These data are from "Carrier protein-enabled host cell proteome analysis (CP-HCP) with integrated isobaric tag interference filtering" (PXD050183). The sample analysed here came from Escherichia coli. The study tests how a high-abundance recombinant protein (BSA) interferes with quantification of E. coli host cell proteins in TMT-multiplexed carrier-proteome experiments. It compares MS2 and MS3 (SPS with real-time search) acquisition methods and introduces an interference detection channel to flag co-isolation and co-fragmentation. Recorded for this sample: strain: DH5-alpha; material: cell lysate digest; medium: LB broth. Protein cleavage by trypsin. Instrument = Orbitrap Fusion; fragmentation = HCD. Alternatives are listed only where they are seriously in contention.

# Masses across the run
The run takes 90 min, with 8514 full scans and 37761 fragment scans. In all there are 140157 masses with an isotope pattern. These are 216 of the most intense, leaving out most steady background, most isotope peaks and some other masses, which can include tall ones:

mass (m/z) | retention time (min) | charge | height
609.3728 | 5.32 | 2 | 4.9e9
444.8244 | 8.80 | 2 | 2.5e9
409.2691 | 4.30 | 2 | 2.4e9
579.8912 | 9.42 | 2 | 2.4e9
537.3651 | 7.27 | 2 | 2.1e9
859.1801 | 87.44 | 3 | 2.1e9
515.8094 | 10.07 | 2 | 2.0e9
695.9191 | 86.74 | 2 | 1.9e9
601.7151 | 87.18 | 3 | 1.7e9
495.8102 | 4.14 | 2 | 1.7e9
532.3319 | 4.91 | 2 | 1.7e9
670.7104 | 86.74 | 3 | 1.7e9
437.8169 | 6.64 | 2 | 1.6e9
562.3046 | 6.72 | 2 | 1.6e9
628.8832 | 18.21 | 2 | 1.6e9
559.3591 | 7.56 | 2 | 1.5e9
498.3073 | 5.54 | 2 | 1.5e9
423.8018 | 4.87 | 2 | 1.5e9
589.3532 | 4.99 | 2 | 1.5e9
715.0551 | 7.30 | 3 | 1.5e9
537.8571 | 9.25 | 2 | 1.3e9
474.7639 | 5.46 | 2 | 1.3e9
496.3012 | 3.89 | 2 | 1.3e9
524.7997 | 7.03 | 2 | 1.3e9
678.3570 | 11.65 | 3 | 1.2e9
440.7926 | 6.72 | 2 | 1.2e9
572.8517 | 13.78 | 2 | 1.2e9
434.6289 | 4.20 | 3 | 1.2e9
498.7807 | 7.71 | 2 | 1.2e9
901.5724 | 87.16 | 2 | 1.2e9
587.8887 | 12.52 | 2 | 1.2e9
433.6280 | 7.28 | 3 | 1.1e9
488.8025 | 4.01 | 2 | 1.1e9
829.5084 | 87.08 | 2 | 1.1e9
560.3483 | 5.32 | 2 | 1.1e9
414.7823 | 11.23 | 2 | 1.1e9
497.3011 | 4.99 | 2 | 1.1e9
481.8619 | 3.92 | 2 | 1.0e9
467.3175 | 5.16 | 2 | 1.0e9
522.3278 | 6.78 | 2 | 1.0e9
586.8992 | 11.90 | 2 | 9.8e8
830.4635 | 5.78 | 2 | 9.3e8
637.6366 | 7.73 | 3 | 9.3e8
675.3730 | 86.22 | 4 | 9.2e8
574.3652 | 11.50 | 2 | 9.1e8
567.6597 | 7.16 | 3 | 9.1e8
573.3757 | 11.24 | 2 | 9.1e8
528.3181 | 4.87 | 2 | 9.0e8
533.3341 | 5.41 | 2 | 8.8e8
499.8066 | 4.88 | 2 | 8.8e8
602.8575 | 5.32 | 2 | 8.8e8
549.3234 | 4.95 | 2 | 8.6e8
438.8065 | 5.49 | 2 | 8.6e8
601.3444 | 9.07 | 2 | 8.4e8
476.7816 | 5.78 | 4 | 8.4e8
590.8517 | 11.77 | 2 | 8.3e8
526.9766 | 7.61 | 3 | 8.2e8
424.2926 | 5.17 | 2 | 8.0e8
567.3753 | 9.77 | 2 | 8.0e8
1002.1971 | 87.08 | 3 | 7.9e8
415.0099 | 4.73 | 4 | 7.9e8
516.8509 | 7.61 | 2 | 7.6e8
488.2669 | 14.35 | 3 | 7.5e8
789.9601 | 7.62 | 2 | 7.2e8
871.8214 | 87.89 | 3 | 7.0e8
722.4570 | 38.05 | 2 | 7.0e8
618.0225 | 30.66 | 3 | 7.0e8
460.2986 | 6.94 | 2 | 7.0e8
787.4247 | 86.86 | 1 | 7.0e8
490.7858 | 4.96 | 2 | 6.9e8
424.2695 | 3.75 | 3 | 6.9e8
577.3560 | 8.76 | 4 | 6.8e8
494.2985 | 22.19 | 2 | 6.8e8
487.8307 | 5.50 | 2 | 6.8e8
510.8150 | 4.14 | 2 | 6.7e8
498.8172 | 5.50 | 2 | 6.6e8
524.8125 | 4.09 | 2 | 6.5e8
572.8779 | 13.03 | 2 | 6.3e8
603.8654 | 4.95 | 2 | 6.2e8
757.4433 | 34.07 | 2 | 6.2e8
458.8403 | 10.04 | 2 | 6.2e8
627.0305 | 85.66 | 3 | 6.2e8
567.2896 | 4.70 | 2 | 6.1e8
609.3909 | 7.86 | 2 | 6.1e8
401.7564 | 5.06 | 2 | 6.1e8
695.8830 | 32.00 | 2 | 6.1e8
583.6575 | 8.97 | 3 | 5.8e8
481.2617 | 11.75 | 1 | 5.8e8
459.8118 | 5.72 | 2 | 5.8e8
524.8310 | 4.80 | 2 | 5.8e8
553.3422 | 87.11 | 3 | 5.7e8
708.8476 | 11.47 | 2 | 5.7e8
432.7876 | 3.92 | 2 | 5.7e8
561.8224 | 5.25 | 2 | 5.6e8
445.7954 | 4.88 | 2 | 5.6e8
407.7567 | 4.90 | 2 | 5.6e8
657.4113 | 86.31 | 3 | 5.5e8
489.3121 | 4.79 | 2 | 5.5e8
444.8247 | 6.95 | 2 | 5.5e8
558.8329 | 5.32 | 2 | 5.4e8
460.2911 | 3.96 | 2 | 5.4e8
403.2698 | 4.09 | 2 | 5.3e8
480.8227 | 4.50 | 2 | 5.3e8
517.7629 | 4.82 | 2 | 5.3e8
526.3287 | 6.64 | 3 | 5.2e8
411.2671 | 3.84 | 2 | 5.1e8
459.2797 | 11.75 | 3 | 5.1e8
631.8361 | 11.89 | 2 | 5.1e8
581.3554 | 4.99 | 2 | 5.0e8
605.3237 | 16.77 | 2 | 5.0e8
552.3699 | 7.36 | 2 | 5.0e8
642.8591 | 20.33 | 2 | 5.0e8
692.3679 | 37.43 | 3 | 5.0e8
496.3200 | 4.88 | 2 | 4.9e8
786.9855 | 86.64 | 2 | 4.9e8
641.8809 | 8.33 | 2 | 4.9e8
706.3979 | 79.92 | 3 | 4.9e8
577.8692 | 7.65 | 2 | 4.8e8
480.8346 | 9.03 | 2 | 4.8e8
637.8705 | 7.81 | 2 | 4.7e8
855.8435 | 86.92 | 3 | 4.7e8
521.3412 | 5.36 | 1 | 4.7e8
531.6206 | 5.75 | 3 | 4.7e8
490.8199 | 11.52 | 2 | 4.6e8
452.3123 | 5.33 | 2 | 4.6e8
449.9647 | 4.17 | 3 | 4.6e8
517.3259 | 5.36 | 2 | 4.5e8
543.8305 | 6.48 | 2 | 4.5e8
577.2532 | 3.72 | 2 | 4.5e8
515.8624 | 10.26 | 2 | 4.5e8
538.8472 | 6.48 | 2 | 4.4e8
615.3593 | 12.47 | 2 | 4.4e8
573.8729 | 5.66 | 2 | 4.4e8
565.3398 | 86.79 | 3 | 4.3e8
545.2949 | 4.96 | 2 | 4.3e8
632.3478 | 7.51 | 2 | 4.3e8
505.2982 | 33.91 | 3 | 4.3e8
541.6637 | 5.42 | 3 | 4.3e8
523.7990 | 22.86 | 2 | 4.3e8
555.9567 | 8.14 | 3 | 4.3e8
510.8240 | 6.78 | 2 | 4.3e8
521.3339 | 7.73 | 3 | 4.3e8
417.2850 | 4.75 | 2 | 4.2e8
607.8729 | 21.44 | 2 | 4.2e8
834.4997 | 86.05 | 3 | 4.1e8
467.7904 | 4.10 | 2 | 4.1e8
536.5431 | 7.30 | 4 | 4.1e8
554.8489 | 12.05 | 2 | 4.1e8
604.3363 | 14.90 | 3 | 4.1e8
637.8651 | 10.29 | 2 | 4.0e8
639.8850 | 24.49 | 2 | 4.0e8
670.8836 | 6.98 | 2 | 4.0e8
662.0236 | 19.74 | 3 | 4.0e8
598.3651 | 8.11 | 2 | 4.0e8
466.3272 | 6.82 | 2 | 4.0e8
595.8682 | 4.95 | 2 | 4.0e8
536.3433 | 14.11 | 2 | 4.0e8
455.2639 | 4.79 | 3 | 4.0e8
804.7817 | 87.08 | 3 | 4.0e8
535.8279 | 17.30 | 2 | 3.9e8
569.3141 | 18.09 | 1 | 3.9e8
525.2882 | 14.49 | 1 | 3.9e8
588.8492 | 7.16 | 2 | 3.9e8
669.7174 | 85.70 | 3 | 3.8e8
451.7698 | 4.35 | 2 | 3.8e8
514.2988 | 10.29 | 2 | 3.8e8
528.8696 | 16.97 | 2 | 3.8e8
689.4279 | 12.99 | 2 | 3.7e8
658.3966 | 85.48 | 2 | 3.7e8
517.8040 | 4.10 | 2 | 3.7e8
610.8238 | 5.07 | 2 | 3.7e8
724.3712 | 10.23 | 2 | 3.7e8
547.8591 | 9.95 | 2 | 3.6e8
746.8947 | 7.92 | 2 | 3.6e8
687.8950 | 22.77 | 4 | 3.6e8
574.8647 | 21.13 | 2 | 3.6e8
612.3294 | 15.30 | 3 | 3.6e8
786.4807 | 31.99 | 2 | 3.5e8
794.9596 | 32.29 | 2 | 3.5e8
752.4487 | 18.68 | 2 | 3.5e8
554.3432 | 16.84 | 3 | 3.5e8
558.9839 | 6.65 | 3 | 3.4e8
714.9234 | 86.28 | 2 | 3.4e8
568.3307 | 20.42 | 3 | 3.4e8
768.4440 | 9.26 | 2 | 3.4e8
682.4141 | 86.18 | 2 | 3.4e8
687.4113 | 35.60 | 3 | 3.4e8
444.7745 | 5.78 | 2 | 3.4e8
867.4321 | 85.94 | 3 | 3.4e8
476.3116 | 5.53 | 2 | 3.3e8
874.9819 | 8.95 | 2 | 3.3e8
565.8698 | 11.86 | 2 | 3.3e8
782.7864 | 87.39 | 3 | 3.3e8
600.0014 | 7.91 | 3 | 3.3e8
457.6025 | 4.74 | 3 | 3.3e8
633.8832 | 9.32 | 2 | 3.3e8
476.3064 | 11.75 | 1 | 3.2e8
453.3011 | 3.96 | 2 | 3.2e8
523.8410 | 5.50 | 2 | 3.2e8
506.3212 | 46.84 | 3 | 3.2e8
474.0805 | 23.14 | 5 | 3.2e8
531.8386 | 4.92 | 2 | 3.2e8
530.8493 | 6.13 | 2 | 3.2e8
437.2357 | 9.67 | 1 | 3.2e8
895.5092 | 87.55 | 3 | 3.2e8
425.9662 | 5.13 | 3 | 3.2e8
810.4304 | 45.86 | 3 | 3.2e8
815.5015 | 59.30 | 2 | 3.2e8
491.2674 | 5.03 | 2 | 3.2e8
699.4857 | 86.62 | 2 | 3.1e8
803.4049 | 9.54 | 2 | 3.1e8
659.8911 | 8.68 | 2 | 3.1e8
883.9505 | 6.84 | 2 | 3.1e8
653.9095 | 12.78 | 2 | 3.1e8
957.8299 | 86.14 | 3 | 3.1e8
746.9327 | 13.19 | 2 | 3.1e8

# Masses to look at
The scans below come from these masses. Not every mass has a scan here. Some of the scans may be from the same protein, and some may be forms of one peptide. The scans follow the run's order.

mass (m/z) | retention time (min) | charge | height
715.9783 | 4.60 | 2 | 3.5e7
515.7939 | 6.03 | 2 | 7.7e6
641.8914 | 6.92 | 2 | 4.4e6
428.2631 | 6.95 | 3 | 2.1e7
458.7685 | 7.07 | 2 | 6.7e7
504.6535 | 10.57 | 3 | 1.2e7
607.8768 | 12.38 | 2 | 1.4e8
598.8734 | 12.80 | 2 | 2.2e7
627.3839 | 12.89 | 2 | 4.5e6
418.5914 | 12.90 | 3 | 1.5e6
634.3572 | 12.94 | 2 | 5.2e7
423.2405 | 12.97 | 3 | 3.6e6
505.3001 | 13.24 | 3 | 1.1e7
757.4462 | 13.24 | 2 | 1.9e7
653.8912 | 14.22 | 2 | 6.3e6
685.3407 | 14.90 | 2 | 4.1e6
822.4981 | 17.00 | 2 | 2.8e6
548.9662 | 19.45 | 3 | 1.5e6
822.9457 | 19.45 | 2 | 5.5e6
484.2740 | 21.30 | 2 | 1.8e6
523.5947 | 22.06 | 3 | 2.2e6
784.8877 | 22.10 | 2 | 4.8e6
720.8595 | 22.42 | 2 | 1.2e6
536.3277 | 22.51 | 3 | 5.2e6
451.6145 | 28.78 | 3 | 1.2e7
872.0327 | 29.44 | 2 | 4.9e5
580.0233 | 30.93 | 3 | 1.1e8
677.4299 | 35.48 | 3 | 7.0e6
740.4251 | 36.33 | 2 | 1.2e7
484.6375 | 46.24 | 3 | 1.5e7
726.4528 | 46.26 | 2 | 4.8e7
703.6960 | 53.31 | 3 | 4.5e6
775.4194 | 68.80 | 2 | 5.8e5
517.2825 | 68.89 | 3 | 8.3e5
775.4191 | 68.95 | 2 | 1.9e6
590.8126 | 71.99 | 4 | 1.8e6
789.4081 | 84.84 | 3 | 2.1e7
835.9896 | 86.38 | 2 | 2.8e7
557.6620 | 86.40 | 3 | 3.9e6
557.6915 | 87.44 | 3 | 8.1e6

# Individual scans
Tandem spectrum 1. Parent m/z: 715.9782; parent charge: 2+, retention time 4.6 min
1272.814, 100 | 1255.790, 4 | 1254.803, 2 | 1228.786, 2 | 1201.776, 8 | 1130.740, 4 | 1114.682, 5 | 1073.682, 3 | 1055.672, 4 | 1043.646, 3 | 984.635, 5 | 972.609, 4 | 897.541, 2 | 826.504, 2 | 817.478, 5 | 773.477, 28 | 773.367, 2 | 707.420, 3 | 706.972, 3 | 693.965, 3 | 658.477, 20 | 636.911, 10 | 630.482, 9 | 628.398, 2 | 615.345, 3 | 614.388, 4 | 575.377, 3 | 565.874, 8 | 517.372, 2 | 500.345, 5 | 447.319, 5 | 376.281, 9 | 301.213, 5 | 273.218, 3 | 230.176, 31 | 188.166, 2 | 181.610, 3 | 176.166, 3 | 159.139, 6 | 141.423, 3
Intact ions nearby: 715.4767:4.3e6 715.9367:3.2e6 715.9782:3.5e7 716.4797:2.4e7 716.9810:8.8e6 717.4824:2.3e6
Assignment: [+229.1629]-AK[+229.1629]PTQAK[+229.1629]
Confidence: 95%
Other candidates: none close
From: Large ribosomal subunit protein uL1 (rplA, P0A7L2)
Marked peaks: 273.218 a_1 | 301.213 b_1 | 376.281 y_1 | 447.319 y_2 | 565.874 y_6²⁺ | 575.377 y_3 | 630.482 a_2 | 658.477 b_2 | 706.972 parent-H2O²⁺ | 773.477 y_5 | 984.635 b_5 | 1055.672 b_6 | 1130.740 y_6

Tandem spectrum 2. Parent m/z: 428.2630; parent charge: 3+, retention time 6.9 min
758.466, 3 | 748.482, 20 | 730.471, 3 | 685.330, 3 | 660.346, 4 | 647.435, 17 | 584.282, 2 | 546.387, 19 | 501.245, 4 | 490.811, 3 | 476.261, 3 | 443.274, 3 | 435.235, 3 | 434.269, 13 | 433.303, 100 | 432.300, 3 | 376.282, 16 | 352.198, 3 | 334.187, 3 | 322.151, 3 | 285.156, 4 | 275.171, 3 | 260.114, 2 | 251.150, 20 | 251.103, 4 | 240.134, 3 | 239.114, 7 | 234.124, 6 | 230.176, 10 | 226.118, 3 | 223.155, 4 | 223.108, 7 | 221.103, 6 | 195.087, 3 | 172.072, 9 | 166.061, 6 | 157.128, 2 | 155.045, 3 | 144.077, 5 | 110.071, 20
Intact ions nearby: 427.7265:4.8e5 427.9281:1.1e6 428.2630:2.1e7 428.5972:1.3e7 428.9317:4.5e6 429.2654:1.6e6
Assignment: NGIIHTTIGK[+229.1629]
Confidence: 99%
Other candidates: none close
From: Large ribosomal subunit protein uL1 (rplA, P0A7L2)
Marked peaks: 110.071 immonium H | 144.077 a_2 | 155.045 b_2-NH3 | 172.072 b_2 | 221.103 int. HT-H2O | 223.155 int. IH-CO | 239.114 int. HT | 251.150 int. IH | 285.156 b_3 | 334.187 int. IHT-H2O | 352.198 int. IHT | 376.282 y_1 | 433.303 y_2 | 434.269 y_6-H2O²⁺ | 443.274 y_6²⁺ | 490.811 y_7-H2O²⁺ | 546.387 y_3 | 647.435 y_4 | 730.471 y_5-H2O | 748.482 y_5

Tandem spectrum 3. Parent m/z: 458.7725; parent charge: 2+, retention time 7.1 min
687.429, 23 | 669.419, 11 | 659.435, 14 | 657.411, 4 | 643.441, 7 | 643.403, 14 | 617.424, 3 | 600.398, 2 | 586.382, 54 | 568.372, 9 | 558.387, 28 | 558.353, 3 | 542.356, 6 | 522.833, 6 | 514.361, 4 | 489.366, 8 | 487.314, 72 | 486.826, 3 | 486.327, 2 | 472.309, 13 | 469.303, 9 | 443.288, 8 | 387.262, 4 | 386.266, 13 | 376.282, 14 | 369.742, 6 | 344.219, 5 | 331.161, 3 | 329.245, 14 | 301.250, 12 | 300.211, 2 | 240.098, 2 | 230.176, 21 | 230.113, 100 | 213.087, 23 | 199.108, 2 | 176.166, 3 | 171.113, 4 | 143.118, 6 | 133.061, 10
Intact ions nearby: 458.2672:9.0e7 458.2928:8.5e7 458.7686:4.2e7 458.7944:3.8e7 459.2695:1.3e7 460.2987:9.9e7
Assignment: [+229.1629]-VGTVTPN
Confidence: 99%
Other candidates: none close
From: Large ribosomal subunit protein uL1 (rplA, P0A7L2)
Marked peaks: 133.061 y_1 | 171.113 int. TP-CO | 199.108 int. TP | 213.087 y_2-NH3 | 230.113 y_2 | 301.250 a_1 | 329.245 b_1 | 331.161 y_3 | 386.266 b_2 | 469.303 b_3-H2O | 487.314 b_3 | 558.387 a_4 | 568.372 b_4-H2O | 586.382 b_4 | 659.435 a_5 | 669.419 b_5-H2O | 687.429 b_5

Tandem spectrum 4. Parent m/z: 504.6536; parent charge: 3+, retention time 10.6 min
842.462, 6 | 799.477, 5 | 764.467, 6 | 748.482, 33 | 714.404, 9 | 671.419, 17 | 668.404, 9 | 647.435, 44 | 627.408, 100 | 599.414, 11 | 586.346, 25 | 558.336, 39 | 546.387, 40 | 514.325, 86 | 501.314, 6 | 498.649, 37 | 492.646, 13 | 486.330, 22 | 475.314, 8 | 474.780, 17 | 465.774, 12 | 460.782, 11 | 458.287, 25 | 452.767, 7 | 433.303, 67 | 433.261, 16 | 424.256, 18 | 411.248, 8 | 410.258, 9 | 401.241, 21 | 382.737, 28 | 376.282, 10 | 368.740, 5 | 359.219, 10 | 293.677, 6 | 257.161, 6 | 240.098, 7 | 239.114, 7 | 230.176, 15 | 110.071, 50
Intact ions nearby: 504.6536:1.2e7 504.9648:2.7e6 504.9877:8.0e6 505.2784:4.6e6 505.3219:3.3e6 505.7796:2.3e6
Relative to scan 2, the neutral mass is about 229.17 Da heavier. Recurring here: that scan's y_1, y_2, y_3, y_4 and y_5. Moved by the same mass: scan 2's b_2 to 401.241, b_3 to 514.325.
Assignment: [+229.1629]-NGIIHTTIGK[+229.1629]
Confidence: 99%
Other candidates: none close
From: Large ribosomal subunit protein uL1 (rplA, P0A7L2)
Marked peaks: 110.071 immonium H | 239.114 int. HT | 376.282 y_1 | 382.737 b_5²⁺ | 401.241 b_2 | 424.256 b_6-H2O²⁺ | 433.261 b_6²⁺ | 433.303 y_2 | 474.780 b_7-H2O²⁺ | 486.330 a_3 | 498.649 parent-H2O³⁺ | 514.325 b_3 | 546.387 y_3 | 599.414 a_4 | 627.408 b_4 | 647.435 y_4 | 748.482 y_5 | 764.467 b_5

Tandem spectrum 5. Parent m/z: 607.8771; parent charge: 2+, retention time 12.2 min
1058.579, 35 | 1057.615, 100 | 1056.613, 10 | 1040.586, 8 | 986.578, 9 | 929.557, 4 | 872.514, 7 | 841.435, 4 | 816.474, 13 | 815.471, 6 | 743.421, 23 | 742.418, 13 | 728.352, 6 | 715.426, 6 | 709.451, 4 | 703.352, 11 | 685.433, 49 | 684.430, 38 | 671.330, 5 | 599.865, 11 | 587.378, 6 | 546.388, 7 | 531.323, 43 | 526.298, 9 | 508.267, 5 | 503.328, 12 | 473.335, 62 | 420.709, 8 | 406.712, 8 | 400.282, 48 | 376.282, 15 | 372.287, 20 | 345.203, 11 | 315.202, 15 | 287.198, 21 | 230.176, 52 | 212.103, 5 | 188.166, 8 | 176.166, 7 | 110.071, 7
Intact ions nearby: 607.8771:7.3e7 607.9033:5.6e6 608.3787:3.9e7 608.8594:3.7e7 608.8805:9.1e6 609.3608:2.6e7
Assignment: [+229.1629]-GLMPNPK[+229.1629]
Confidence: 99%
Other candidates: none close
From: Large ribosomal subunit protein uL1 (rplA, P0A7L2)
Marked peaks: 287.198 b_1 | 372.287 a_2 | 376.282 y_1 | 400.282 b_2 | 473.335 y_2 | 503.328 a_3 | 531.323 b_3 | 587.378 y_3 | 684.430 y_4 | 742.418 b_5 | 815.471 y_5

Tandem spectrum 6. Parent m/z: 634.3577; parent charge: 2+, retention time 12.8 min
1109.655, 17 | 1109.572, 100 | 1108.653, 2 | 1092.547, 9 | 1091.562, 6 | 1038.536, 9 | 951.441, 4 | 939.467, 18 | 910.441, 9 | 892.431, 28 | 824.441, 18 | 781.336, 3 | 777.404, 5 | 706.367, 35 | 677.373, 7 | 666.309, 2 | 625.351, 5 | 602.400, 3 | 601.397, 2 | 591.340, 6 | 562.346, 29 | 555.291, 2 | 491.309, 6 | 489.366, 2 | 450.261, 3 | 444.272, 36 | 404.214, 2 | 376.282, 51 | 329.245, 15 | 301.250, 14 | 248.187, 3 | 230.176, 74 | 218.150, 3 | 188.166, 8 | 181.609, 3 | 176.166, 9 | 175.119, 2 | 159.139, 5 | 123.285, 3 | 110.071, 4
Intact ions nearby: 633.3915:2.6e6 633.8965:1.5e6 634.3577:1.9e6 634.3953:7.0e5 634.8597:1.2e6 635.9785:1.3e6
Assignment: [+229.1629]-VDFDADK[+229.1629]
Confidence: 99%
Other candidates: none close
From: Large ribosomal subunit protein uL1 (rplA, P0A7L2)
Marked peaks: 301.250 a_1 | 329.245 b_1 | 376.282 y_1 | 404.214 y_5-NH3²⁺ | 444.272 b_2 | 491.309 y_2 | 562.346 y_3 | 591.340 b_3 | 625.351 parent-H2O²⁺ | 677.373 y_4 | 706.367 b_4 | 777.404 b_5 | 824.441 y_5 | 892.431 b_6 | 939.467 y_6

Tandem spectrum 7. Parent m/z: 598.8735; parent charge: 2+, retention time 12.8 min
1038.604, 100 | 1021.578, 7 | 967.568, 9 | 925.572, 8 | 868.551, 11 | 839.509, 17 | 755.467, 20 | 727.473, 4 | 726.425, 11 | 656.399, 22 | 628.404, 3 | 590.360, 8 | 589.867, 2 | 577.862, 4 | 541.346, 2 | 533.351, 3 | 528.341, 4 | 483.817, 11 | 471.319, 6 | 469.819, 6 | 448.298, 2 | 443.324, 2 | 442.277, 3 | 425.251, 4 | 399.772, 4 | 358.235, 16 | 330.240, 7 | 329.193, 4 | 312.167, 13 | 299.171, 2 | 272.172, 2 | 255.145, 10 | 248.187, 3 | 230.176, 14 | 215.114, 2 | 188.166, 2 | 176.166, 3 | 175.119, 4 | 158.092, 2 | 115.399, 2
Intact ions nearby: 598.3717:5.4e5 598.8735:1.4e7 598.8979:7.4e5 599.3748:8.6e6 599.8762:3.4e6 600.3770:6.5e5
Assignment: [+229.1629]-QLGQVLGPR
Confidence: 99%
Other candidates: none close
From: Large ribosomal subunit protein uL1 (rplA, P0A7L2)
Marked peaks: 158.092 y_1-NH3 | 175.119 y_1 | 255.145 y_2-NH3 | 272.172 y_2 | 299.171 int. LGQ | 312.167 y_3-NH3 | 329.193 y_3 | 330.240 a_1 | 358.235 b_1 | 425.251 y_4-NH3 | 442.277 y_4 | 443.324 a_2 | 471.319 b_2 | 528.341 b_3 | 541.346 y_5 | 589.867 parent-H2O²⁺ | 590.360 parent-NH3²⁺ | 628.404 a_4 | 656.399 b_4 | 726.425 y_7 | 727.473 a_5 | 755.467 b_5 | 839.509 y_8 | 868.551 b_6 | 925.572 b_7

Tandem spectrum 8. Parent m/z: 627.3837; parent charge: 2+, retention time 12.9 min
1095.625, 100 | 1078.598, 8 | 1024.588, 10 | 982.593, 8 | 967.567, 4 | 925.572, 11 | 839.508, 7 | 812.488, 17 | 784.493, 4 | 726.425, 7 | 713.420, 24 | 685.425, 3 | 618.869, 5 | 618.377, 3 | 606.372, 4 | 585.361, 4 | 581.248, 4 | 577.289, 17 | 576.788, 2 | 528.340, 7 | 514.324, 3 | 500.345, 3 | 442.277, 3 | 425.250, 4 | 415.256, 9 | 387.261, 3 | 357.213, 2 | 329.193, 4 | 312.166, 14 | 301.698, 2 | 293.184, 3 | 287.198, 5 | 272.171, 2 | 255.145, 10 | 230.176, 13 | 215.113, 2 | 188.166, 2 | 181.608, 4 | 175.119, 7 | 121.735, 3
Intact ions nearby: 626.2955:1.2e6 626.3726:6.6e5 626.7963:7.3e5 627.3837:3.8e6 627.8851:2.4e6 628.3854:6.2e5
Relative to scan 7, this peptide measures about 57.02 Da heavier. Shared peaks include scan 7's y_1, y_2, y_3, y_4, y_7 and y_8. Moved by the same mass: that scan's b_1 to 415.256 (b_2 here), b_2 to 528.340 (b_3 here), b_3 to 585.361 (b_4 here), b_4 to 713.420 (b_5 here), b_5 to 812.488 (b_6 here).
Assignment: [+229.1629]-GQLGQVLGPR
Confidence: 99%
Other candidates: none close
From: Large ribosomal subunit protein uL1 (rplA, P0A7L2)
Marked peaks: 175.119 y_1 | 255.145 y_2-NH3 | 272.171 y_2 | 312.166 y_3-NH3 | 329.193 y_3 | 387.261 a_2 | 415.256 b_2 | 425.250 y_4-NH3 | 442.277 y_4 | 500.345 a_3 | 528.340 b_3 | 585.361 b_4 | 618.377 parent-H2O²⁺ | 618.869 parent-NH3²⁺ | 685.425 a_5 | 713.420 b_5 | 726.425 y_7 | 784.493 a_6 | 812.488 b_6 | 839.508 y_8 | 925.572 b_7 | 967.567 y_9 | 982.593 b_8

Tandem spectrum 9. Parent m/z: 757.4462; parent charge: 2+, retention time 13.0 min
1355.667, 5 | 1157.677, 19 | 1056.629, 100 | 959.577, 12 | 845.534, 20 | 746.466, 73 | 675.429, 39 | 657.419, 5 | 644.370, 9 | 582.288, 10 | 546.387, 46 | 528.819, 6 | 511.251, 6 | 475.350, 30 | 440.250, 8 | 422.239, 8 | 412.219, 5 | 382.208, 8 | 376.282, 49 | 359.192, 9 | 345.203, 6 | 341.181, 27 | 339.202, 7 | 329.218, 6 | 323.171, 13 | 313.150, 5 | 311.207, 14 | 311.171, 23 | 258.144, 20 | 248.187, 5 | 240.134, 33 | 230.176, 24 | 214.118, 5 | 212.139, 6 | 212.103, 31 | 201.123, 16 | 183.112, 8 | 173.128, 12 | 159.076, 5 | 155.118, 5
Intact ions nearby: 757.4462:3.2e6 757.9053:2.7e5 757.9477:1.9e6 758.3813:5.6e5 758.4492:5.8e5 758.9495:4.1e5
Assignment: VGTVTPNVAEAVK[+229.1629]
Confidence: 99%
Other candidates: none close
From: Large ribosomal subunit protein uL1 (rplA, P0A7L2)
Marked peaks: 159.076 int. GT | 173.128 int. TV-CO | 183.112 int. TV-H2O | 201.123 int. TV | 212.103 int. PN | 214.118 int. NV | 240.134 b_3-H2O | 258.144 b_3 | 311.171 int. PNV | 313.150 int. TPN | 339.202 b_4-H2O | 359.192 int. GTVT | 376.282 y_1 | 382.208 int. PNVA | 412.219 int. VTPN | 440.250 b_5-H2O | 475.350 y_2 | 511.251 int. PNVAE | 528.819 y_8²⁺ | 546.387 y_3 | 582.288 int. PNVAEA | 657.419 y_4-H2O | 675.429 y_4 | 746.466 y_5 | 845.534 y_6 | 959.577 y_7 | 1056.629 y_8 | 1157.677 y_9

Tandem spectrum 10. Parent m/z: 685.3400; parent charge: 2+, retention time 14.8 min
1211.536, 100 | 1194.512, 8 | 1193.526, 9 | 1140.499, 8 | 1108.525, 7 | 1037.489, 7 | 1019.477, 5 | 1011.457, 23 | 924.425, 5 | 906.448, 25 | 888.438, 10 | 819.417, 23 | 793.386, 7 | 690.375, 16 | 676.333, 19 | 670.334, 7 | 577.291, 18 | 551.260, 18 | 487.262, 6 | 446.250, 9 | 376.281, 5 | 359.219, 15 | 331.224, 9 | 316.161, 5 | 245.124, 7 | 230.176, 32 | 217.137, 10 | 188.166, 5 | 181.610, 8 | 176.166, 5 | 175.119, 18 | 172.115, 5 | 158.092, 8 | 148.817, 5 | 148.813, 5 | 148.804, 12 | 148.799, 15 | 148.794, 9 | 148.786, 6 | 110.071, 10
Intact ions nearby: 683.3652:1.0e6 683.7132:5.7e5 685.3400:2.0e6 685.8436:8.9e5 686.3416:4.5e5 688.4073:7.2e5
Assignment: [+229.1629]-ESMLESMASR
Confidence: 99%
Other candidates: none close
From: Protein YciE (yciE, P21363)
Marked peaks: 158.092 y_1-NH3 | 175.119 y_1 | 245.124 y_2-NH3 | 316.161 y_3-NH3 | 331.224 a_1 | 359.219 b_1 | 446.250 b_2 | 551.260 y_5 | 577.291 b_3 | 676.333 parent-H2O²⁺ | 690.375 b_4 | 793.386 y_7 | 819.417 b_5 | 888.438 b_6-H2O | 906.448 b_6 | 924.425 y_8 | 1011.457 y_9 | 1019.477 b_7-H2O | 1037.489 b_7 | 1108.525 b_8

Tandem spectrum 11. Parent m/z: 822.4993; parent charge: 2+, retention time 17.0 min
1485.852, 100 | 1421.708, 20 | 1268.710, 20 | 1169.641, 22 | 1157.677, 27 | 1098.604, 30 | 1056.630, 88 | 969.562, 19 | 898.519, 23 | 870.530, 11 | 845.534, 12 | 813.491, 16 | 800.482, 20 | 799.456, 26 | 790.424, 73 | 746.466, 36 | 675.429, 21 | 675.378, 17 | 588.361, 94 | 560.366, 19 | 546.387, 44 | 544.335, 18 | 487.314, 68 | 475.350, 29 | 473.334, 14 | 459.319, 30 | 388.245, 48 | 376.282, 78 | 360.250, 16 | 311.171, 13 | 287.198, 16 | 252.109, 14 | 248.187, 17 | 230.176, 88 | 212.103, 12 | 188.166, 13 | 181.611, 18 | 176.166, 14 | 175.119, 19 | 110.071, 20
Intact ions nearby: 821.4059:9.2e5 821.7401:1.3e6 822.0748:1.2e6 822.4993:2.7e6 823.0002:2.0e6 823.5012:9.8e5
Relative to scan 9, this peptide measures about 130.11 Da heavier. Shared peaks include that scan's y_1, y_2, y_3, y_4, y_5, y_6, y_8 and y_9. Moved by the same mass: scan 9's b_3 to 388.245 (b_2 here).
Assignment: [+229.1629]-GTVTPNVAEAVK[+229.1629]
Confidence: 99%
Other candidates: none close
From: Large ribosomal subunit protein uL1 (rplA, P0A7L2)
Marked peaks: 212.103 int. PN | 287.198 b_1 | 311.171 int. PNV | 360.250 a_2 | 376.282 y_1 | 388.245 b_2 | 459.319 a_3 | 475.350 y_2 | 487.314 b_3 | 546.387 y_3 | 560.366 a_4 | 588.361 b_4 | 675.429 y_4 | 746.466 y_5 | 799.456 b_6 | 813.491 parent-H2O²⁺ | 845.534 y_6 | 870.530 a_7 | 898.519 b_7 | 969.562 b_8 | 1056.630 y_8 | 1098.604 b_9 | 1157.677 y_9 | 1169.641 b_10 | 1268.710 b_11

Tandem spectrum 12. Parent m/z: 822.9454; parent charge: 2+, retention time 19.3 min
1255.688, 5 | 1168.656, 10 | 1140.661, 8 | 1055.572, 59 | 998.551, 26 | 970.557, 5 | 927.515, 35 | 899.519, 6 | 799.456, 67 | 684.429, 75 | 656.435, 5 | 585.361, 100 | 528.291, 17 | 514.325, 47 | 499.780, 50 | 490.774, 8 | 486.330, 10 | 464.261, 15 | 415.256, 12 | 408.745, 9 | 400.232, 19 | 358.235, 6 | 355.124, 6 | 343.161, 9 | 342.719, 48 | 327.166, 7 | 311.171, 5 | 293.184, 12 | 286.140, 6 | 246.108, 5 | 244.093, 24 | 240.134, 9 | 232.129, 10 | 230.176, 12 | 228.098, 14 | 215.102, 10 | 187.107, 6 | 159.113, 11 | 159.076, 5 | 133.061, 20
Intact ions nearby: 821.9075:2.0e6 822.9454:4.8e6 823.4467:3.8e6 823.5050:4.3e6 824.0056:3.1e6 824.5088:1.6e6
Assignment: [+229.1629]-GAGVAVDQAGLSASVN
Confidence: 99%
Other candidates: none close
From: Large ribosomal subunit protein uL1 (rplA, P0A7L2)
Marked peaks: 133.061 y_1 | 159.076 int. SA | 159.113 int. SV-CO | 187.107 int. SV | 215.102 y_2-NH3 | 228.098 int. SAS-H2O | 232.129 y_2 | 244.093 int. DQ | 246.108 int. SAS | 286.140 int. AVD | 343.161 int. VDQ | 358.235 b_2 | 415.256 b_3 | 486.330 a_4 | 514.325 b_4 | 585.361 b_5 | 656.435 a_6 | 684.429 b_6 | 799.456 b_7 | 899.519 a_8 | 927.515 b_8 | 970.557 a_9 | 998.551 b_9 | 1055.572 b_10 | 1140.661 a_11 | 1168.656 b_11 | 1255.688 b_12

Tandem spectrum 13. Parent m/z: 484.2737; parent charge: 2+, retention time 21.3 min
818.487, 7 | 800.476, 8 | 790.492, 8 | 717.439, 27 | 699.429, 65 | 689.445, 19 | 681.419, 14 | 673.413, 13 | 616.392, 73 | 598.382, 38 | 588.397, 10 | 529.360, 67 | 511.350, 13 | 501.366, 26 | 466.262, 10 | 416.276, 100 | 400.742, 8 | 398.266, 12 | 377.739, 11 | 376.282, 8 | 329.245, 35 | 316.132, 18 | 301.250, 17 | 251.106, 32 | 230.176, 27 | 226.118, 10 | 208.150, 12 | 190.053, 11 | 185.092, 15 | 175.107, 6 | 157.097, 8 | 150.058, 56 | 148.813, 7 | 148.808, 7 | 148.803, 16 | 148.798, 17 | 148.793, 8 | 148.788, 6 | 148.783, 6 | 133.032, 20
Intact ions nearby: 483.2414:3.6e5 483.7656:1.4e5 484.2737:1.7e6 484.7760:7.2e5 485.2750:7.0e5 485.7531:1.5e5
Assignment: [+229.1629]-VSISTTM
Confidence: 99%
Other candidates: none close
From: Large ribosomal subunit protein uL1 (rplA, P0A7L2)
Marked peaks: 150.058 y_1 | 251.106 y_2 | 301.250 a_1 | 329.245 b_1 | 398.266 b_2-H2O | 416.276 b_2 | 501.366 a_3 | 511.350 b_3-H2O | 529.360 b_3 | 588.397 a_4 | 598.382 b_4-H2O | 616.392 b_4 | 689.445 a_5 | 699.429 b_5-H2O | 717.439 b_5 | 790.492 a_6 | 800.476 b_6-H2O | 818.487 b_6

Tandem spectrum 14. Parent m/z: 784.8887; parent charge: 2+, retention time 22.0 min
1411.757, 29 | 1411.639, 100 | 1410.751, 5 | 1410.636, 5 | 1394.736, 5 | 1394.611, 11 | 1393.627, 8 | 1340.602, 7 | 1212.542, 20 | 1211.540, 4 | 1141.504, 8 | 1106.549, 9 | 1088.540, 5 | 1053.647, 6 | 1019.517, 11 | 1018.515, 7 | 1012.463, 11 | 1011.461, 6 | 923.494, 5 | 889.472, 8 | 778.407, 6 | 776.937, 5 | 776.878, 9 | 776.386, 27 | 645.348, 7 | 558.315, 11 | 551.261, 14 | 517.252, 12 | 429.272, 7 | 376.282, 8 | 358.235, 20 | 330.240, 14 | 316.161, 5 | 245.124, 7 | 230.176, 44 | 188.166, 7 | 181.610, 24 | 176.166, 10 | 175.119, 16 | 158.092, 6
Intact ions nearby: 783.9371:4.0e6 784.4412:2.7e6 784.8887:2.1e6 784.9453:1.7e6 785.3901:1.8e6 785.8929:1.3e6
Compared with scan 10, this peptide measures about 199.10 Da heavier. Recurring here: scan 10's y_1, y_5 and y_9. Shifted by that mass: scan 10's b_1 to 558.315 (b_3 here), b_2 to 645.348 (b_4 here), b_3 to 776.386 (b_5 here), b_4 to 889.472 (b_6 here), b_5 to 1018.515 (b_7 here).
Assignment: [+229.1629]-QAESMLESMASR
Confidence: 99%
Other candidates: none close
From: Protein YciE (yciE, P21363)
Marked peaks: 158.092 y_1-NH3 | 175.119 y_1 | 245.124 y_2-NH3 | 316.161 y_3-NH3 | 330.240 a_1 | 358.235 b_1 | 429.272 b_2 | 551.261 y_5 | 558.315 b_3 | 645.348 b_4 | 776.386 b_5 | 889.472 b_6 | 1011.461 y_9 | 1018.515 b_7 | 1088.540 b_8-NH3 | 1211.540 y_11

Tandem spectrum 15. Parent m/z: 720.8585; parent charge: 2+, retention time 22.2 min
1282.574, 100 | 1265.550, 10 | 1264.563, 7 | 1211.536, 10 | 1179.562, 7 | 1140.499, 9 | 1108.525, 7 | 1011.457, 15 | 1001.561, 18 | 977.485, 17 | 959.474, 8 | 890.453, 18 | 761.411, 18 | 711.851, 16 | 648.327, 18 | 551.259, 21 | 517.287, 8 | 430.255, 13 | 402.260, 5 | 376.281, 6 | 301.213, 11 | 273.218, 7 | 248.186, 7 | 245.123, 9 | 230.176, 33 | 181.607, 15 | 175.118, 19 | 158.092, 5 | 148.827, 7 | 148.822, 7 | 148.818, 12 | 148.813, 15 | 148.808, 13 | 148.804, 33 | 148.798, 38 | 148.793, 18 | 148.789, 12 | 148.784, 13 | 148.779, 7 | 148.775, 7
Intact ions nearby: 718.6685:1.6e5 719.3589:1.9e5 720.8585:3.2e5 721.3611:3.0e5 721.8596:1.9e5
Relative to scan 10, this peptide measures about 71.04 Da heavier. The peaks in common include scan 10's y_1, y_5 and y_9. Shifted by that mass: that scan's b_1 to 430.255 (b_2 here), b_2 to 517.287 (b_3 here), b_3 to 648.327 (b_4 here), b_4 to 761.411 (b_5 here), b_5 to 890.453 (b_6 here).
Assignment: [+229.1629]-AESMLESMASR
Confidence: 99%
Other candidates: none close
From: Protein YciE (yciE, P21363)
Marked peaks: 158.092 y_1-NH3 | 175.118 y_1 | 245.123 y_2-NH3 | 273.218 a_1 | 301.213 b_1 | 402.260 a_2 | 430.255 b_2 | 517.287 b_3 | 551.259 y_5 | 648.327 b_4 | 711.851 parent-H2O²⁺ | 761.411 b_5 | 890.453 b_6 | 959.474 b_7-H2O | 977.485 b_7 | 1011.457 y_9 | 1108.525 b_8 | 1140.499 y_10 | 1179.562 b_9

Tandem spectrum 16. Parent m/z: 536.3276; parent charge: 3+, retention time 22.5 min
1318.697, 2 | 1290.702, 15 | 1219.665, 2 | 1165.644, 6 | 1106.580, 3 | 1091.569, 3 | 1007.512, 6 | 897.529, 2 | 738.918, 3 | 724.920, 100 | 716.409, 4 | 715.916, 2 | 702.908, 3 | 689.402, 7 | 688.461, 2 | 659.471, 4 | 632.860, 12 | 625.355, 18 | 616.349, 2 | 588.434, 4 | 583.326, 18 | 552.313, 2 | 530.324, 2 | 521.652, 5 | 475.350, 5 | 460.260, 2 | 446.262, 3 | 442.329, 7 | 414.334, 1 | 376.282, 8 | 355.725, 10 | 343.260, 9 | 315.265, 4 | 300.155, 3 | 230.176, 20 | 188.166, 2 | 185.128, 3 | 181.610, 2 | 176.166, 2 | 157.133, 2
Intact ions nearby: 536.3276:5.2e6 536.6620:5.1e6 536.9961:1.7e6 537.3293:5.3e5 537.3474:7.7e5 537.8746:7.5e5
Assignment: [+229.1629]-LTGAISM[+15.9949]AIGAK[+229.1629]
Confidence: 25%
Other candidates: something unlisted 75%
From: PTS system fructose-specific EIIB'BC component (fruA, P20966), if the peptide is right
Marked peaks: 315.265 a_1 | 343.260 b_1 | 376.282 y_1 | 530.324 parent-H2O³⁺ | 632.860 y_11²⁺ | 688.461 y_5

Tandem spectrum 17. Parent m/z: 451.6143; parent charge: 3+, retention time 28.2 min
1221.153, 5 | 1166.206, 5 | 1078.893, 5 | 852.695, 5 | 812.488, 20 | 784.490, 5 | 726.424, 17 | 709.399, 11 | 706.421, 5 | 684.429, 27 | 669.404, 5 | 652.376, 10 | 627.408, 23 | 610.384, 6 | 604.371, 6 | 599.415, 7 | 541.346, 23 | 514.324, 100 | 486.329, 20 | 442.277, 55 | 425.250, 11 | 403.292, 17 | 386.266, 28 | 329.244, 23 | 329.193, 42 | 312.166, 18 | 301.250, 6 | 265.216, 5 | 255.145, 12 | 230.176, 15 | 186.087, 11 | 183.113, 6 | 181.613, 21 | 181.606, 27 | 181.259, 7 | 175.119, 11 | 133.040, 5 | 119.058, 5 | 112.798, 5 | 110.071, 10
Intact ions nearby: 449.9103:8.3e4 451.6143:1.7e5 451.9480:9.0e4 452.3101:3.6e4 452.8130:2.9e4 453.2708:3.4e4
Against scan 8, this peptide measures about 99.07 Da heavier. Recurring here: scan 8's y_1, y_3, y_4 and y_7. Moved by the same mass: scan 8's b_2 to 514.324 (b_3 here), b_3 to 627.408 (b_4 here), b_4 to 684.429 (b_5 here), b_5 to 812.488 (b_6 here).
Assignment: [+229.1629]-VGQLGQVLGPR
Confidence: 99%
Other candidates: none close
From: Large ribosomal subunit protein uL1 (rplA, P0A7L2)
Marked peaks: 175.119 y_1 | 186.087 int. GQ | 255.145 y_2-NH3 | 312.166 y_3-NH3 | 329.193 y_3 | 329.244 b_1 | 386.266 b_2 | 425.250 y_4-NH3 | 442.277 y_4 | 486.329 a_3 | 514.324 b_3 | 541.346 y_5 | 610.384 b_4-NH3 | 627.408 b_4 | 652.376 y_6-NH3 | 669.404 y_6 | 684.429 b_5 | 709.399 y_7-NH3 | 726.424 y_7 | 784.490 a_6 | 812.488 b_6

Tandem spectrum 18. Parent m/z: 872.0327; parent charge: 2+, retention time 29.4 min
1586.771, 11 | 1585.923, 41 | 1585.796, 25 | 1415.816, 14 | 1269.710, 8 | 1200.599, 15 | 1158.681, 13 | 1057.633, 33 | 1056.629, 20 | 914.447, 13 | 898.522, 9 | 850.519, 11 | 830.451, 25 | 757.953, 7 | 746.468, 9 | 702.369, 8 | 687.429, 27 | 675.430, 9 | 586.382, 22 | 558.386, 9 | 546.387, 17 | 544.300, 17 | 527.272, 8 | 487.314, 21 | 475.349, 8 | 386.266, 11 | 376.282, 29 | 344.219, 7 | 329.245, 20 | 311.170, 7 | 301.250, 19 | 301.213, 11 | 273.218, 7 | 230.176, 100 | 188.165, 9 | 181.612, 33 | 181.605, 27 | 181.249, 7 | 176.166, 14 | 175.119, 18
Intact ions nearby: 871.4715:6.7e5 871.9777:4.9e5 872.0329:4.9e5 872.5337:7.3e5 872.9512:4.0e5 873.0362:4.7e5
Compared with scan 9, the neutral mass is about 229.17 Da heavier. The peaks in common include that scan's y_1, y_2, y_3, y_4, y_5 and y_8. Shifted by that mass: scan 9's b_3 to 487.314.
Assignment: [+229.1629]-VGTVTPNVAEAVK[+229.1629]
Confidence: 99%
Other candidates: none close
From: Large ribosomal subunit protein uL1 (rplA, P0A7L2)
Marked peaks: 301.250 a_1 | 329.245 b_1 | 376.282 y_1 | 386.266 b_2 | 475.349 y_2 | 487.314 b_3 | 546.387 y_3 | 558.386 a_4 | 586.382 b_4 | 675.430 y_4 | 687.429 b_5 | 746.468 y_5 | 898.522 b_7 | 1056.629 y_8

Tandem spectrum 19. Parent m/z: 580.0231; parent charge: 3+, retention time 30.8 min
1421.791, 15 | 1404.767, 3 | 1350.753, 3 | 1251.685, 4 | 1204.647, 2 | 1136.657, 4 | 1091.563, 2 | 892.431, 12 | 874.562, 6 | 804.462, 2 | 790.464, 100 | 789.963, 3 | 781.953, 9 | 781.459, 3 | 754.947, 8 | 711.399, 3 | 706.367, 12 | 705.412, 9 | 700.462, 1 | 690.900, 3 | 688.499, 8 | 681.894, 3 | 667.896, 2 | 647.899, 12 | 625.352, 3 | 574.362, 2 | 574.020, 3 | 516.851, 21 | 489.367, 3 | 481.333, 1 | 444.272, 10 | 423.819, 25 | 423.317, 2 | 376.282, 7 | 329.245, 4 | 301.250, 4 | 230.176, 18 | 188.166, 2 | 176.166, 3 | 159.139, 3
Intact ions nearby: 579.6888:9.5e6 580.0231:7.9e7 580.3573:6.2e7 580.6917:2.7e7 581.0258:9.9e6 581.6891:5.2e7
Compared with scan 6, the neutral mass is about 470.35 Da heavier. The peaks in common include scan 6's b_1, b_2, b_4, b_6 and y_1.
Assignment: [+229.1629]-VDFDADK[+229.1629]LK[+229.1629]
Confidence: 99%
Other candidates: none close
From: Large ribosomal subunit protein uL1 (rplA, P0A7L2)
Marked peaks: 301.250 a_1 | 329.245 b_1 | 376.282 y_1 | 423.819 y_3²⁺ | 444.272 b_2 | 481.333 y_4²⁺ | 489.367 y_2 | 516.851 y_5²⁺ | 574.020 parent-H2O³⁺ | 574.362 y_6²⁺ | 625.352 b_7²⁺ | 647.899 y_7²⁺ | 681.894 b_8²⁺ | 705.412 y_8²⁺ | 706.367 b_4 | 892.431 b_6

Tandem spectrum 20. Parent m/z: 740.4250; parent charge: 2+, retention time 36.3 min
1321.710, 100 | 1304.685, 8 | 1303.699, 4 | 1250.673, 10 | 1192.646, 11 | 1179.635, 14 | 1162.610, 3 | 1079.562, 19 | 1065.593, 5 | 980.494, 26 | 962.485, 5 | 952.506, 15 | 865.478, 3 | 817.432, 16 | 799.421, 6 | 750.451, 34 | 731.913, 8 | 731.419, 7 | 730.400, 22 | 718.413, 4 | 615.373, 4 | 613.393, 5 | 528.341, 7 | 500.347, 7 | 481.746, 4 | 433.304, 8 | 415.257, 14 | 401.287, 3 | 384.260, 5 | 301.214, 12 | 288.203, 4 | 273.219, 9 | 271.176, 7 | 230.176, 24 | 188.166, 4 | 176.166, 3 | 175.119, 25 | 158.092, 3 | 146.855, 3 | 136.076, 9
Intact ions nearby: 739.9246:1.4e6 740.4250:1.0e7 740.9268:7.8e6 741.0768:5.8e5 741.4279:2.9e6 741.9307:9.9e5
Assignment: [+229.1629]-ANISDSYVLLR
Confidence: 99%
Other candidates: none close
From: SsrA-binding protein (smpB, P0A834)
Marked peaks: 136.076 immonium Y | 158.092 y_1-NH3 | 175.119 y_1 | 271.176 y_2-NH3 | 288.203 y_2 | 384.260 y_3-NH3 | 401.287 y_3 | 415.257 b_2 | 500.347 y_4 | 528.341 b_3 | 615.373 b_4 | 730.400 b_5 | 731.419 parent-H2O²⁺ | 731.913 parent-NH3²⁺ | 750.451 y_6 | 799.421 b_6-H2O | 817.432 b_6 | 865.478 y_7 | 952.506 y_8 | 962.485 b_7-H2O | 980.494 b_7 | 1065.593 y_9 | 1079.562 b_8 | 1162.610 y_10-NH3 | 1179.635 y_10 | 1192.646 b_9

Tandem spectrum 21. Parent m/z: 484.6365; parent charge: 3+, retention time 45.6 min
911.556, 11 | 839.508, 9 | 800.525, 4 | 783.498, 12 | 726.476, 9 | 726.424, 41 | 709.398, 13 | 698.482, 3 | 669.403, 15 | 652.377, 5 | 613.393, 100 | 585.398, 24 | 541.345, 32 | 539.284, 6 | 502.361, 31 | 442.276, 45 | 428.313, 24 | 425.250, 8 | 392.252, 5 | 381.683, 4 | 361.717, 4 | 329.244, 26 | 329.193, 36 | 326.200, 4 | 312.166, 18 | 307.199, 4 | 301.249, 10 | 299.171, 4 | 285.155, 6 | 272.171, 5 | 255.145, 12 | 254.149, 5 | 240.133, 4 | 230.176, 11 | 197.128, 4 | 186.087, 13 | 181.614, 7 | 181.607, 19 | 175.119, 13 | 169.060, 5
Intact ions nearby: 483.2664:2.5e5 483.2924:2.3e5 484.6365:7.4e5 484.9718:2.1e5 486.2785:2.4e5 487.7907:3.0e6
Relative to scan 17, the neutral mass is about 99.07 Da heavier. Shared peaks include scan 17's y_1, y_3, y_4, y_5, y_6 and y_7. Shifted by that mass: scan 17's b_3 to 613.393 (b_4 here), b_4 to 726.476 (b_5 here), b_5 to 783.498 (b_6 here), b_6 to 911.556 (b_7 here).
Assignment: [+229.1629]-VVGQLGQVLGPR
Confidence: 99%
Other candidates: none close
From: Large ribosomal subunit protein uL1 (rplA, P0A7L2)
Marked peaks: 175.119 y_1 | 186.087 int. GQ | 255.145 y_2-NH3 | 272.171 y_2 | 285.155 int. VGQ | 299.171 int. GQL | 312.166 y_3-NH3 | 329.193 y_3 | 425.250 y_4-NH3 | 442.276 y_4 | 541.345 y_5 | 613.393 b_4 | 652.377 y_6-NH3 | 669.403 y_6 | 709.398 y_7-NH3 | 726.424 y_7 | 726.476 b_5 | 783.498 b_6 | 839.508 y_8 | 911.556 b_7

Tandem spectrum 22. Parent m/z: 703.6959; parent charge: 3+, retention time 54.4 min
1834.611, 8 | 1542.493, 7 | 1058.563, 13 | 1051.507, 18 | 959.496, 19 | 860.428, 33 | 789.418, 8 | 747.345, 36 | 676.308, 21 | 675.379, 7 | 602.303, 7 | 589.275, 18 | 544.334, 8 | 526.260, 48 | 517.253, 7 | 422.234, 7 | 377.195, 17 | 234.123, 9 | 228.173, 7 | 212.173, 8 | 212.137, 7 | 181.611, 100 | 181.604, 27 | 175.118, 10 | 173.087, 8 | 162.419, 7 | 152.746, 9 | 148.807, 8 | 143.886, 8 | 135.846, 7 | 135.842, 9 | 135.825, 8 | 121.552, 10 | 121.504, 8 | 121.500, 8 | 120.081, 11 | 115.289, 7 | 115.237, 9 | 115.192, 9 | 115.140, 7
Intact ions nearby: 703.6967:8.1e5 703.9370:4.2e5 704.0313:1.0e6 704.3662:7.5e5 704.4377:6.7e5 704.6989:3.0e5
Assignment: K[+229.1629]GEMNFDVVIASPDAMR
Confidence: 75%
Other candidates: [+229.1629]-KGEMNFDVVIASPDAMR 25%
The fragments leave the site open.
From: Large ribosomal subunit protein uL1 (rplA, P0A7L2)
Marked peaks for the first candidate: 120.081 immonium F | 175.118 y_1 | 377.195 y_3 | 517.253 b_7-H2O²⁺ | 526.260 b_7²⁺ | 544.334 b_3 | 589.275 y_5 | 675.379 b_4 | 676.308 y_6 | 747.345 y_7 | 789.418 b_5 | 860.428 y_8 | 959.496 y_9 | 1051.507 b_7 | 1058.563 y_10

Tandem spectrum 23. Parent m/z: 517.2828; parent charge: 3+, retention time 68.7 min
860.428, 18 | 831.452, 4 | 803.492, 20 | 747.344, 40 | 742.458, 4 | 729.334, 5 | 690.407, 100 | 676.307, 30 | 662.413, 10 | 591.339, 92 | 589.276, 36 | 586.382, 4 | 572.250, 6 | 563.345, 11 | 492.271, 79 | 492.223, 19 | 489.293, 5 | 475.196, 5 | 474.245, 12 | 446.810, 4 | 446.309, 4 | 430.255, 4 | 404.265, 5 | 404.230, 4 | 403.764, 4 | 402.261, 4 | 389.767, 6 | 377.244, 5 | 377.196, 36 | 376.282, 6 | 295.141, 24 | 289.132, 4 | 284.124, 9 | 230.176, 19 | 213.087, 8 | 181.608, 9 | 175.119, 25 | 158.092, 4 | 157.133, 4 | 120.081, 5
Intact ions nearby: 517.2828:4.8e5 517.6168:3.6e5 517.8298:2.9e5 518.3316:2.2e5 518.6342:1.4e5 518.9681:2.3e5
Assignment: [+229.1629]-FDVVIASPDAMR
Confidence: 99%
Other candidates: none close
From: Large ribosomal subunit protein uL1 (rplA, P0A7L2)
Marked peaks: 120.081 immonium F | 158.092 y_1-NH3 | 175.119 y_1 | 213.087 int. PD | 284.124 int. PDA | 289.132 y_2-NH3 | 295.141 y_5²⁺ | 377.196 y_3 | 475.196 y_4-NH3 | 492.223 y_4 | 572.250 y_5-NH3 | 589.276 y_5 | 676.307 y_6 | 690.407 b_4 | 729.334 y_7-H2O | 747.344 y_7 | 803.492 b_5 | 860.428 y_8

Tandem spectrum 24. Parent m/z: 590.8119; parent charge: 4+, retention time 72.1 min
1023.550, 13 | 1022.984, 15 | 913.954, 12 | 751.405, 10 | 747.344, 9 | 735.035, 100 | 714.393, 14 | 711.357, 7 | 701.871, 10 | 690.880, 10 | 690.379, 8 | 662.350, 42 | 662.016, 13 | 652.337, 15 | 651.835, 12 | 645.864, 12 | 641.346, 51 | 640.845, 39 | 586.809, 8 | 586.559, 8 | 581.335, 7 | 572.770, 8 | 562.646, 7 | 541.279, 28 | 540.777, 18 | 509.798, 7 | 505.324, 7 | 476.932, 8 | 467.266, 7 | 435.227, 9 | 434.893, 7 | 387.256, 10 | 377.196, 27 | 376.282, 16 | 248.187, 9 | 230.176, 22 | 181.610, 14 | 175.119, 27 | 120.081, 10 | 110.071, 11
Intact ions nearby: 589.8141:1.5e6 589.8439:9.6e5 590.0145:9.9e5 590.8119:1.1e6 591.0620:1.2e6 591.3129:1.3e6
Assignment: unidentified

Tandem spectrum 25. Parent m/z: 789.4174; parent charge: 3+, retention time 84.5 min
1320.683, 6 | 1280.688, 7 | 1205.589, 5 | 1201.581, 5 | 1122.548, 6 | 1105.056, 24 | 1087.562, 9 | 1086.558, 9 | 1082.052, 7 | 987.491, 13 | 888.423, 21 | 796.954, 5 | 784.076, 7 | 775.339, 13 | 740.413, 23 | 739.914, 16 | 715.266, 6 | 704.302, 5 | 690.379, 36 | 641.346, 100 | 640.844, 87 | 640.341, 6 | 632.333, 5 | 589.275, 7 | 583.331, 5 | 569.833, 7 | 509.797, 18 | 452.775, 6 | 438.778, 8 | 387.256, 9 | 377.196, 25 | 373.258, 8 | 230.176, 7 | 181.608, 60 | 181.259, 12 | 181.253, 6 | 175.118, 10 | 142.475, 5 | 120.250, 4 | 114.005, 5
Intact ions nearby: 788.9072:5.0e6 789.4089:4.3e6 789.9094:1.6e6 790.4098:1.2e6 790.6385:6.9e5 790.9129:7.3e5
Relative to scan 23, this peptide measures about 816.40 Da heavier. Shared peaks include scan 23's y_1, y_3 and y_5.
Assignment: [+229.1629]-K[+229.1629]GEMNFDVVIAS[+27.9949]PDAMR
Confidence: 90%
Other candidates: none close
From: Large ribosomal subunit protein uL1 (rplA, P0A7L2)
Marked peaks: 175.118 y_1 | 377.196 y_3 | 387.256 b_3²⁺ | 452.775 b_4²⁺ | 509.797 b_5²⁺ | 583.331 b_6²⁺ | 589.275 y_5 | 632.333 b_7-NH3²⁺ | 640.844 b_7²⁺ | 641.346 b_7²⁺ iso1 | 690.379 b_8²⁺ | 704.302 y_6 | 739.914 b_9²⁺ | 740.413 b_9²⁺ iso1 | 775.339 y_7 | 888.423 y_8 | 987.491 y_9 | 1086.558 y_10 | 1087.562 b_16-H2O²⁺ | 1201.581 y_11 | 1280.688 b_7

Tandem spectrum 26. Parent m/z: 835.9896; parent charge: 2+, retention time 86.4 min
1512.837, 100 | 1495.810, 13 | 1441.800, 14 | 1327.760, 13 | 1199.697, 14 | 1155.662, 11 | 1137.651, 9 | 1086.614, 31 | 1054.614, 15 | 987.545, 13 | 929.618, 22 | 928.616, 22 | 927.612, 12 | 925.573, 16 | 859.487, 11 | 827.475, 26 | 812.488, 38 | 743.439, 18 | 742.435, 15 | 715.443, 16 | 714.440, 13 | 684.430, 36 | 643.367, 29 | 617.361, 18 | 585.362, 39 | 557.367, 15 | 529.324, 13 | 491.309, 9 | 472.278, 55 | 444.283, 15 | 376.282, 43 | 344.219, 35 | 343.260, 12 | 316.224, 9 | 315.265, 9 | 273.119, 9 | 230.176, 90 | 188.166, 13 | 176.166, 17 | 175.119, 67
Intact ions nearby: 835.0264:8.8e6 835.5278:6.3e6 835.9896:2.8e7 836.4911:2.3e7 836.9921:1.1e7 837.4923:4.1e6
Assignment: [+229.1629]-NQIVQLETILDR
Confidence: 99%
Other candidates: none close
From: Protein YciE (yciE, P21363)
Marked peaks: 175.119 y_1 | 273.119 y_2-NH3 | 316.224 a_1 | 344.219 b_1 | 444.283 a_2 | 472.278 b_2 | 557.367 a_3 | 585.362 b_3 | 617.361 y_5 | 684.430 b_4 | 812.488 b_5 | 827.475 parent-NH3²⁺ | 859.487 y_7 | 925.573 b_6 | 987.545 y_8 | 1054.614 b_7 | 1086.614 y_9 | 1137.651 b_8-H2O | 1155.662 b_8 | 1199.697 y_10 | 1327.760 y_11
Probably mixed in: [+229.1629]-LGENVPLLIDK[+229.1629]/2 at m/z 835.03, with 491.309 y_2 | 529.324 b_3 | 643.367 b_4 | 742.435 b_5 | 927.612 y_6

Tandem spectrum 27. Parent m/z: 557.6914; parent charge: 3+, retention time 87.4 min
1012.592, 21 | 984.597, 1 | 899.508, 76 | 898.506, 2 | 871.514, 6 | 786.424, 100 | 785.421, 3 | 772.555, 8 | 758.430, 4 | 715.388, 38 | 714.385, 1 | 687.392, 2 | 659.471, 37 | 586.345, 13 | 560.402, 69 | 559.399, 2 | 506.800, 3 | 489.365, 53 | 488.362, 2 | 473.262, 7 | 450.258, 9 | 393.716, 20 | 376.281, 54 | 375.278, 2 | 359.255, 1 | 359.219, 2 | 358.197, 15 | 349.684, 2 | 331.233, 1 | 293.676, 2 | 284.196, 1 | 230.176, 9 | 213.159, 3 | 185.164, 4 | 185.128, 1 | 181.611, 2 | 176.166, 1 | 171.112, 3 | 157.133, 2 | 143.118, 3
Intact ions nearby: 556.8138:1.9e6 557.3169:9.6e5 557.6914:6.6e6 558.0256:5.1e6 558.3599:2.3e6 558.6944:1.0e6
Assignment: [+229.1629]-ENLEALLVALK[+229.1629]
Confidence: 99%
Other candidates: none close
From: Large ribosomal subunit protein uL1 (rplA, P0A7L2)
Marked peaks: 143.118 int. VA-CO | 157.133 int. AL-CO | 171.112 int. VA | 185.128 int. AL | 359.219 b_1 | 359.255 y_1-NH3 | 376.281 y_1 | 473.262 b_2 | 489.365 y_2 | 560.402 y_3 | 586.345 b_3 | 659.471 y_4 | 687.392 a_4 | 715.388 b_4 | 758.430 a_5 | 772.555 y_5 | 786.424 b_5 | 871.514 a_6 | 899.508 b_6 | 984.597 a_7 | 1012.592 b_7

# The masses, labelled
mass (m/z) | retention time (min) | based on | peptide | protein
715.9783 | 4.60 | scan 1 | [+229.1629]-AK[+229.1629]PTQAK[+229.1629] | rplA
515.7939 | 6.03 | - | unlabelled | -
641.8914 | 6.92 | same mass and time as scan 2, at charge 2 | NGIIHTTIGK[+229.1629] | rplA
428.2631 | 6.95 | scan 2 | NGIIHTTIGK[+229.1629] | rplA
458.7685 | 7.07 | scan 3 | [+229.1629]-VGTVTPN | rplA
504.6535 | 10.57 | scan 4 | [+229.1629]-NGIIHTTIGK[+229.1629] | rplA
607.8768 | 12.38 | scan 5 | [+229.1629]-GLMPNPK[+229.1629] | rplA
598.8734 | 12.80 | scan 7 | [+229.1629]-QLGQVLGPR | rplA
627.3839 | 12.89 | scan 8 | [+229.1629]-GQLGQVLGPR | rplA
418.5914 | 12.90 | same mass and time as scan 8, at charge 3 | [+229.1629]-GQLGQVLGPR | rplA
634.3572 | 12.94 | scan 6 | [+229.1629]-VDFDADK[+229.1629] | rplA
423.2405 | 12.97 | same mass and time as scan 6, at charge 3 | [+229.1629]-VDFDADK[+229.1629] | rplA
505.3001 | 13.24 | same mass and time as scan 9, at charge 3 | VGTVTPNVAEAVK[+229.1629] | rplA
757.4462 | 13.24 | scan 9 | VGTVTPNVAEAVK[+229.1629] | rplA
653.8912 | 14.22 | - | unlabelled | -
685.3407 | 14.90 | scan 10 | [+229.1629]-ESMLESMASR | yciE
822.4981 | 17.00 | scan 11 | [+229.1629]-GTVTPNVAEAVK[+229.1629] | rplA
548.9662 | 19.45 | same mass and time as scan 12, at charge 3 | [+229.1629]-GAGVAVDQAGLSASVN | rplA
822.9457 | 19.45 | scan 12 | [+229.1629]-GAGVAVDQAGLSASVN | rplA
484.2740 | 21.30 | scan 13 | [+229.1629]-VSISTTM | rplA
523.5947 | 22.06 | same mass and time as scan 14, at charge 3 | [+229.1629]-QAESMLESMASR | yciE
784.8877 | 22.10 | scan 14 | [+229.1629]-QAESMLESMASR | yciE
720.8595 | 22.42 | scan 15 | [+229.1629]-AESMLESMASR | yciE
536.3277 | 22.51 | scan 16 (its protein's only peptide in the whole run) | [+229.1629]-LTGAISM[+15.9949]AIGAK[+229.1629] (only a guess) | fruA, if the peptide is right (rests on one peptide)
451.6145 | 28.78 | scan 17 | [+229.1629]-VGQLGQVLGPR | rplA
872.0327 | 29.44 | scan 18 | [+229.1629]-VGTVTPNVAEAVK[+229.1629] | rplA
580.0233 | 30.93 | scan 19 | [+229.1629]-VDFDADK[+229.1629]LK[+229.1629] | rplA
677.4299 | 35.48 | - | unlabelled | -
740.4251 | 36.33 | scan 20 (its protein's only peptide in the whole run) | [+229.1629]-ANISDSYVLLR | smpB (rests on one peptide)
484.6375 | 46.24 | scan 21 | [+229.1629]-VVGQLGQVLGPR | rplA
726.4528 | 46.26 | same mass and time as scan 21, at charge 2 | [+229.1629]-VVGQLGQVLGPR | rplA
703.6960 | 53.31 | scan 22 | K[+229.1629]GEMNFDVVIASPDAMR (site uncertain) | rplA
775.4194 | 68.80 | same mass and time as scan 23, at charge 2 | [+229.1629]-FDVVIASPDAMR | rplA
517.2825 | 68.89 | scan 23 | [+229.1629]-FDVVIASPDAMR | rplA
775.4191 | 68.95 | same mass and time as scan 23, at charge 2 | [+229.1629]-FDVVIASPDAMR | rplA
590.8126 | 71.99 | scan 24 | unlabelled | -
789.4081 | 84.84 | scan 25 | [+229.1629]-K[+229.1629]GEMNFDVVIAS[+27.9949]PDAMR | rplA
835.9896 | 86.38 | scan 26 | [+229.1629]-NQIVQLETILDR | yciE
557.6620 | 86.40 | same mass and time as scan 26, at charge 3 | [+229.1629]-NQIVQLETILDR | yciE
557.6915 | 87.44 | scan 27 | [+229.1629]-ENLEALLVALK[+229.1629] | rplA

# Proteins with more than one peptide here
- Scans 1, 2, 3, 4, 5, 6, 7, 8, 9, 11, 12, 13, 17, 18, 19, 21, 22, 23, 25 and 27: 17 peptides of Large ribosomal subunit protein uL1 (rplA, P0A7L2). These scans cover residues 106-154, 168-197, 199-205 and 212-234 of its 234 residues.
- Scans 10, 14, 15 and 26: 4 peptides of Protein YciE (yciE, P21363). These scans cover residues 20-31 and 51-62 of its 168 residues.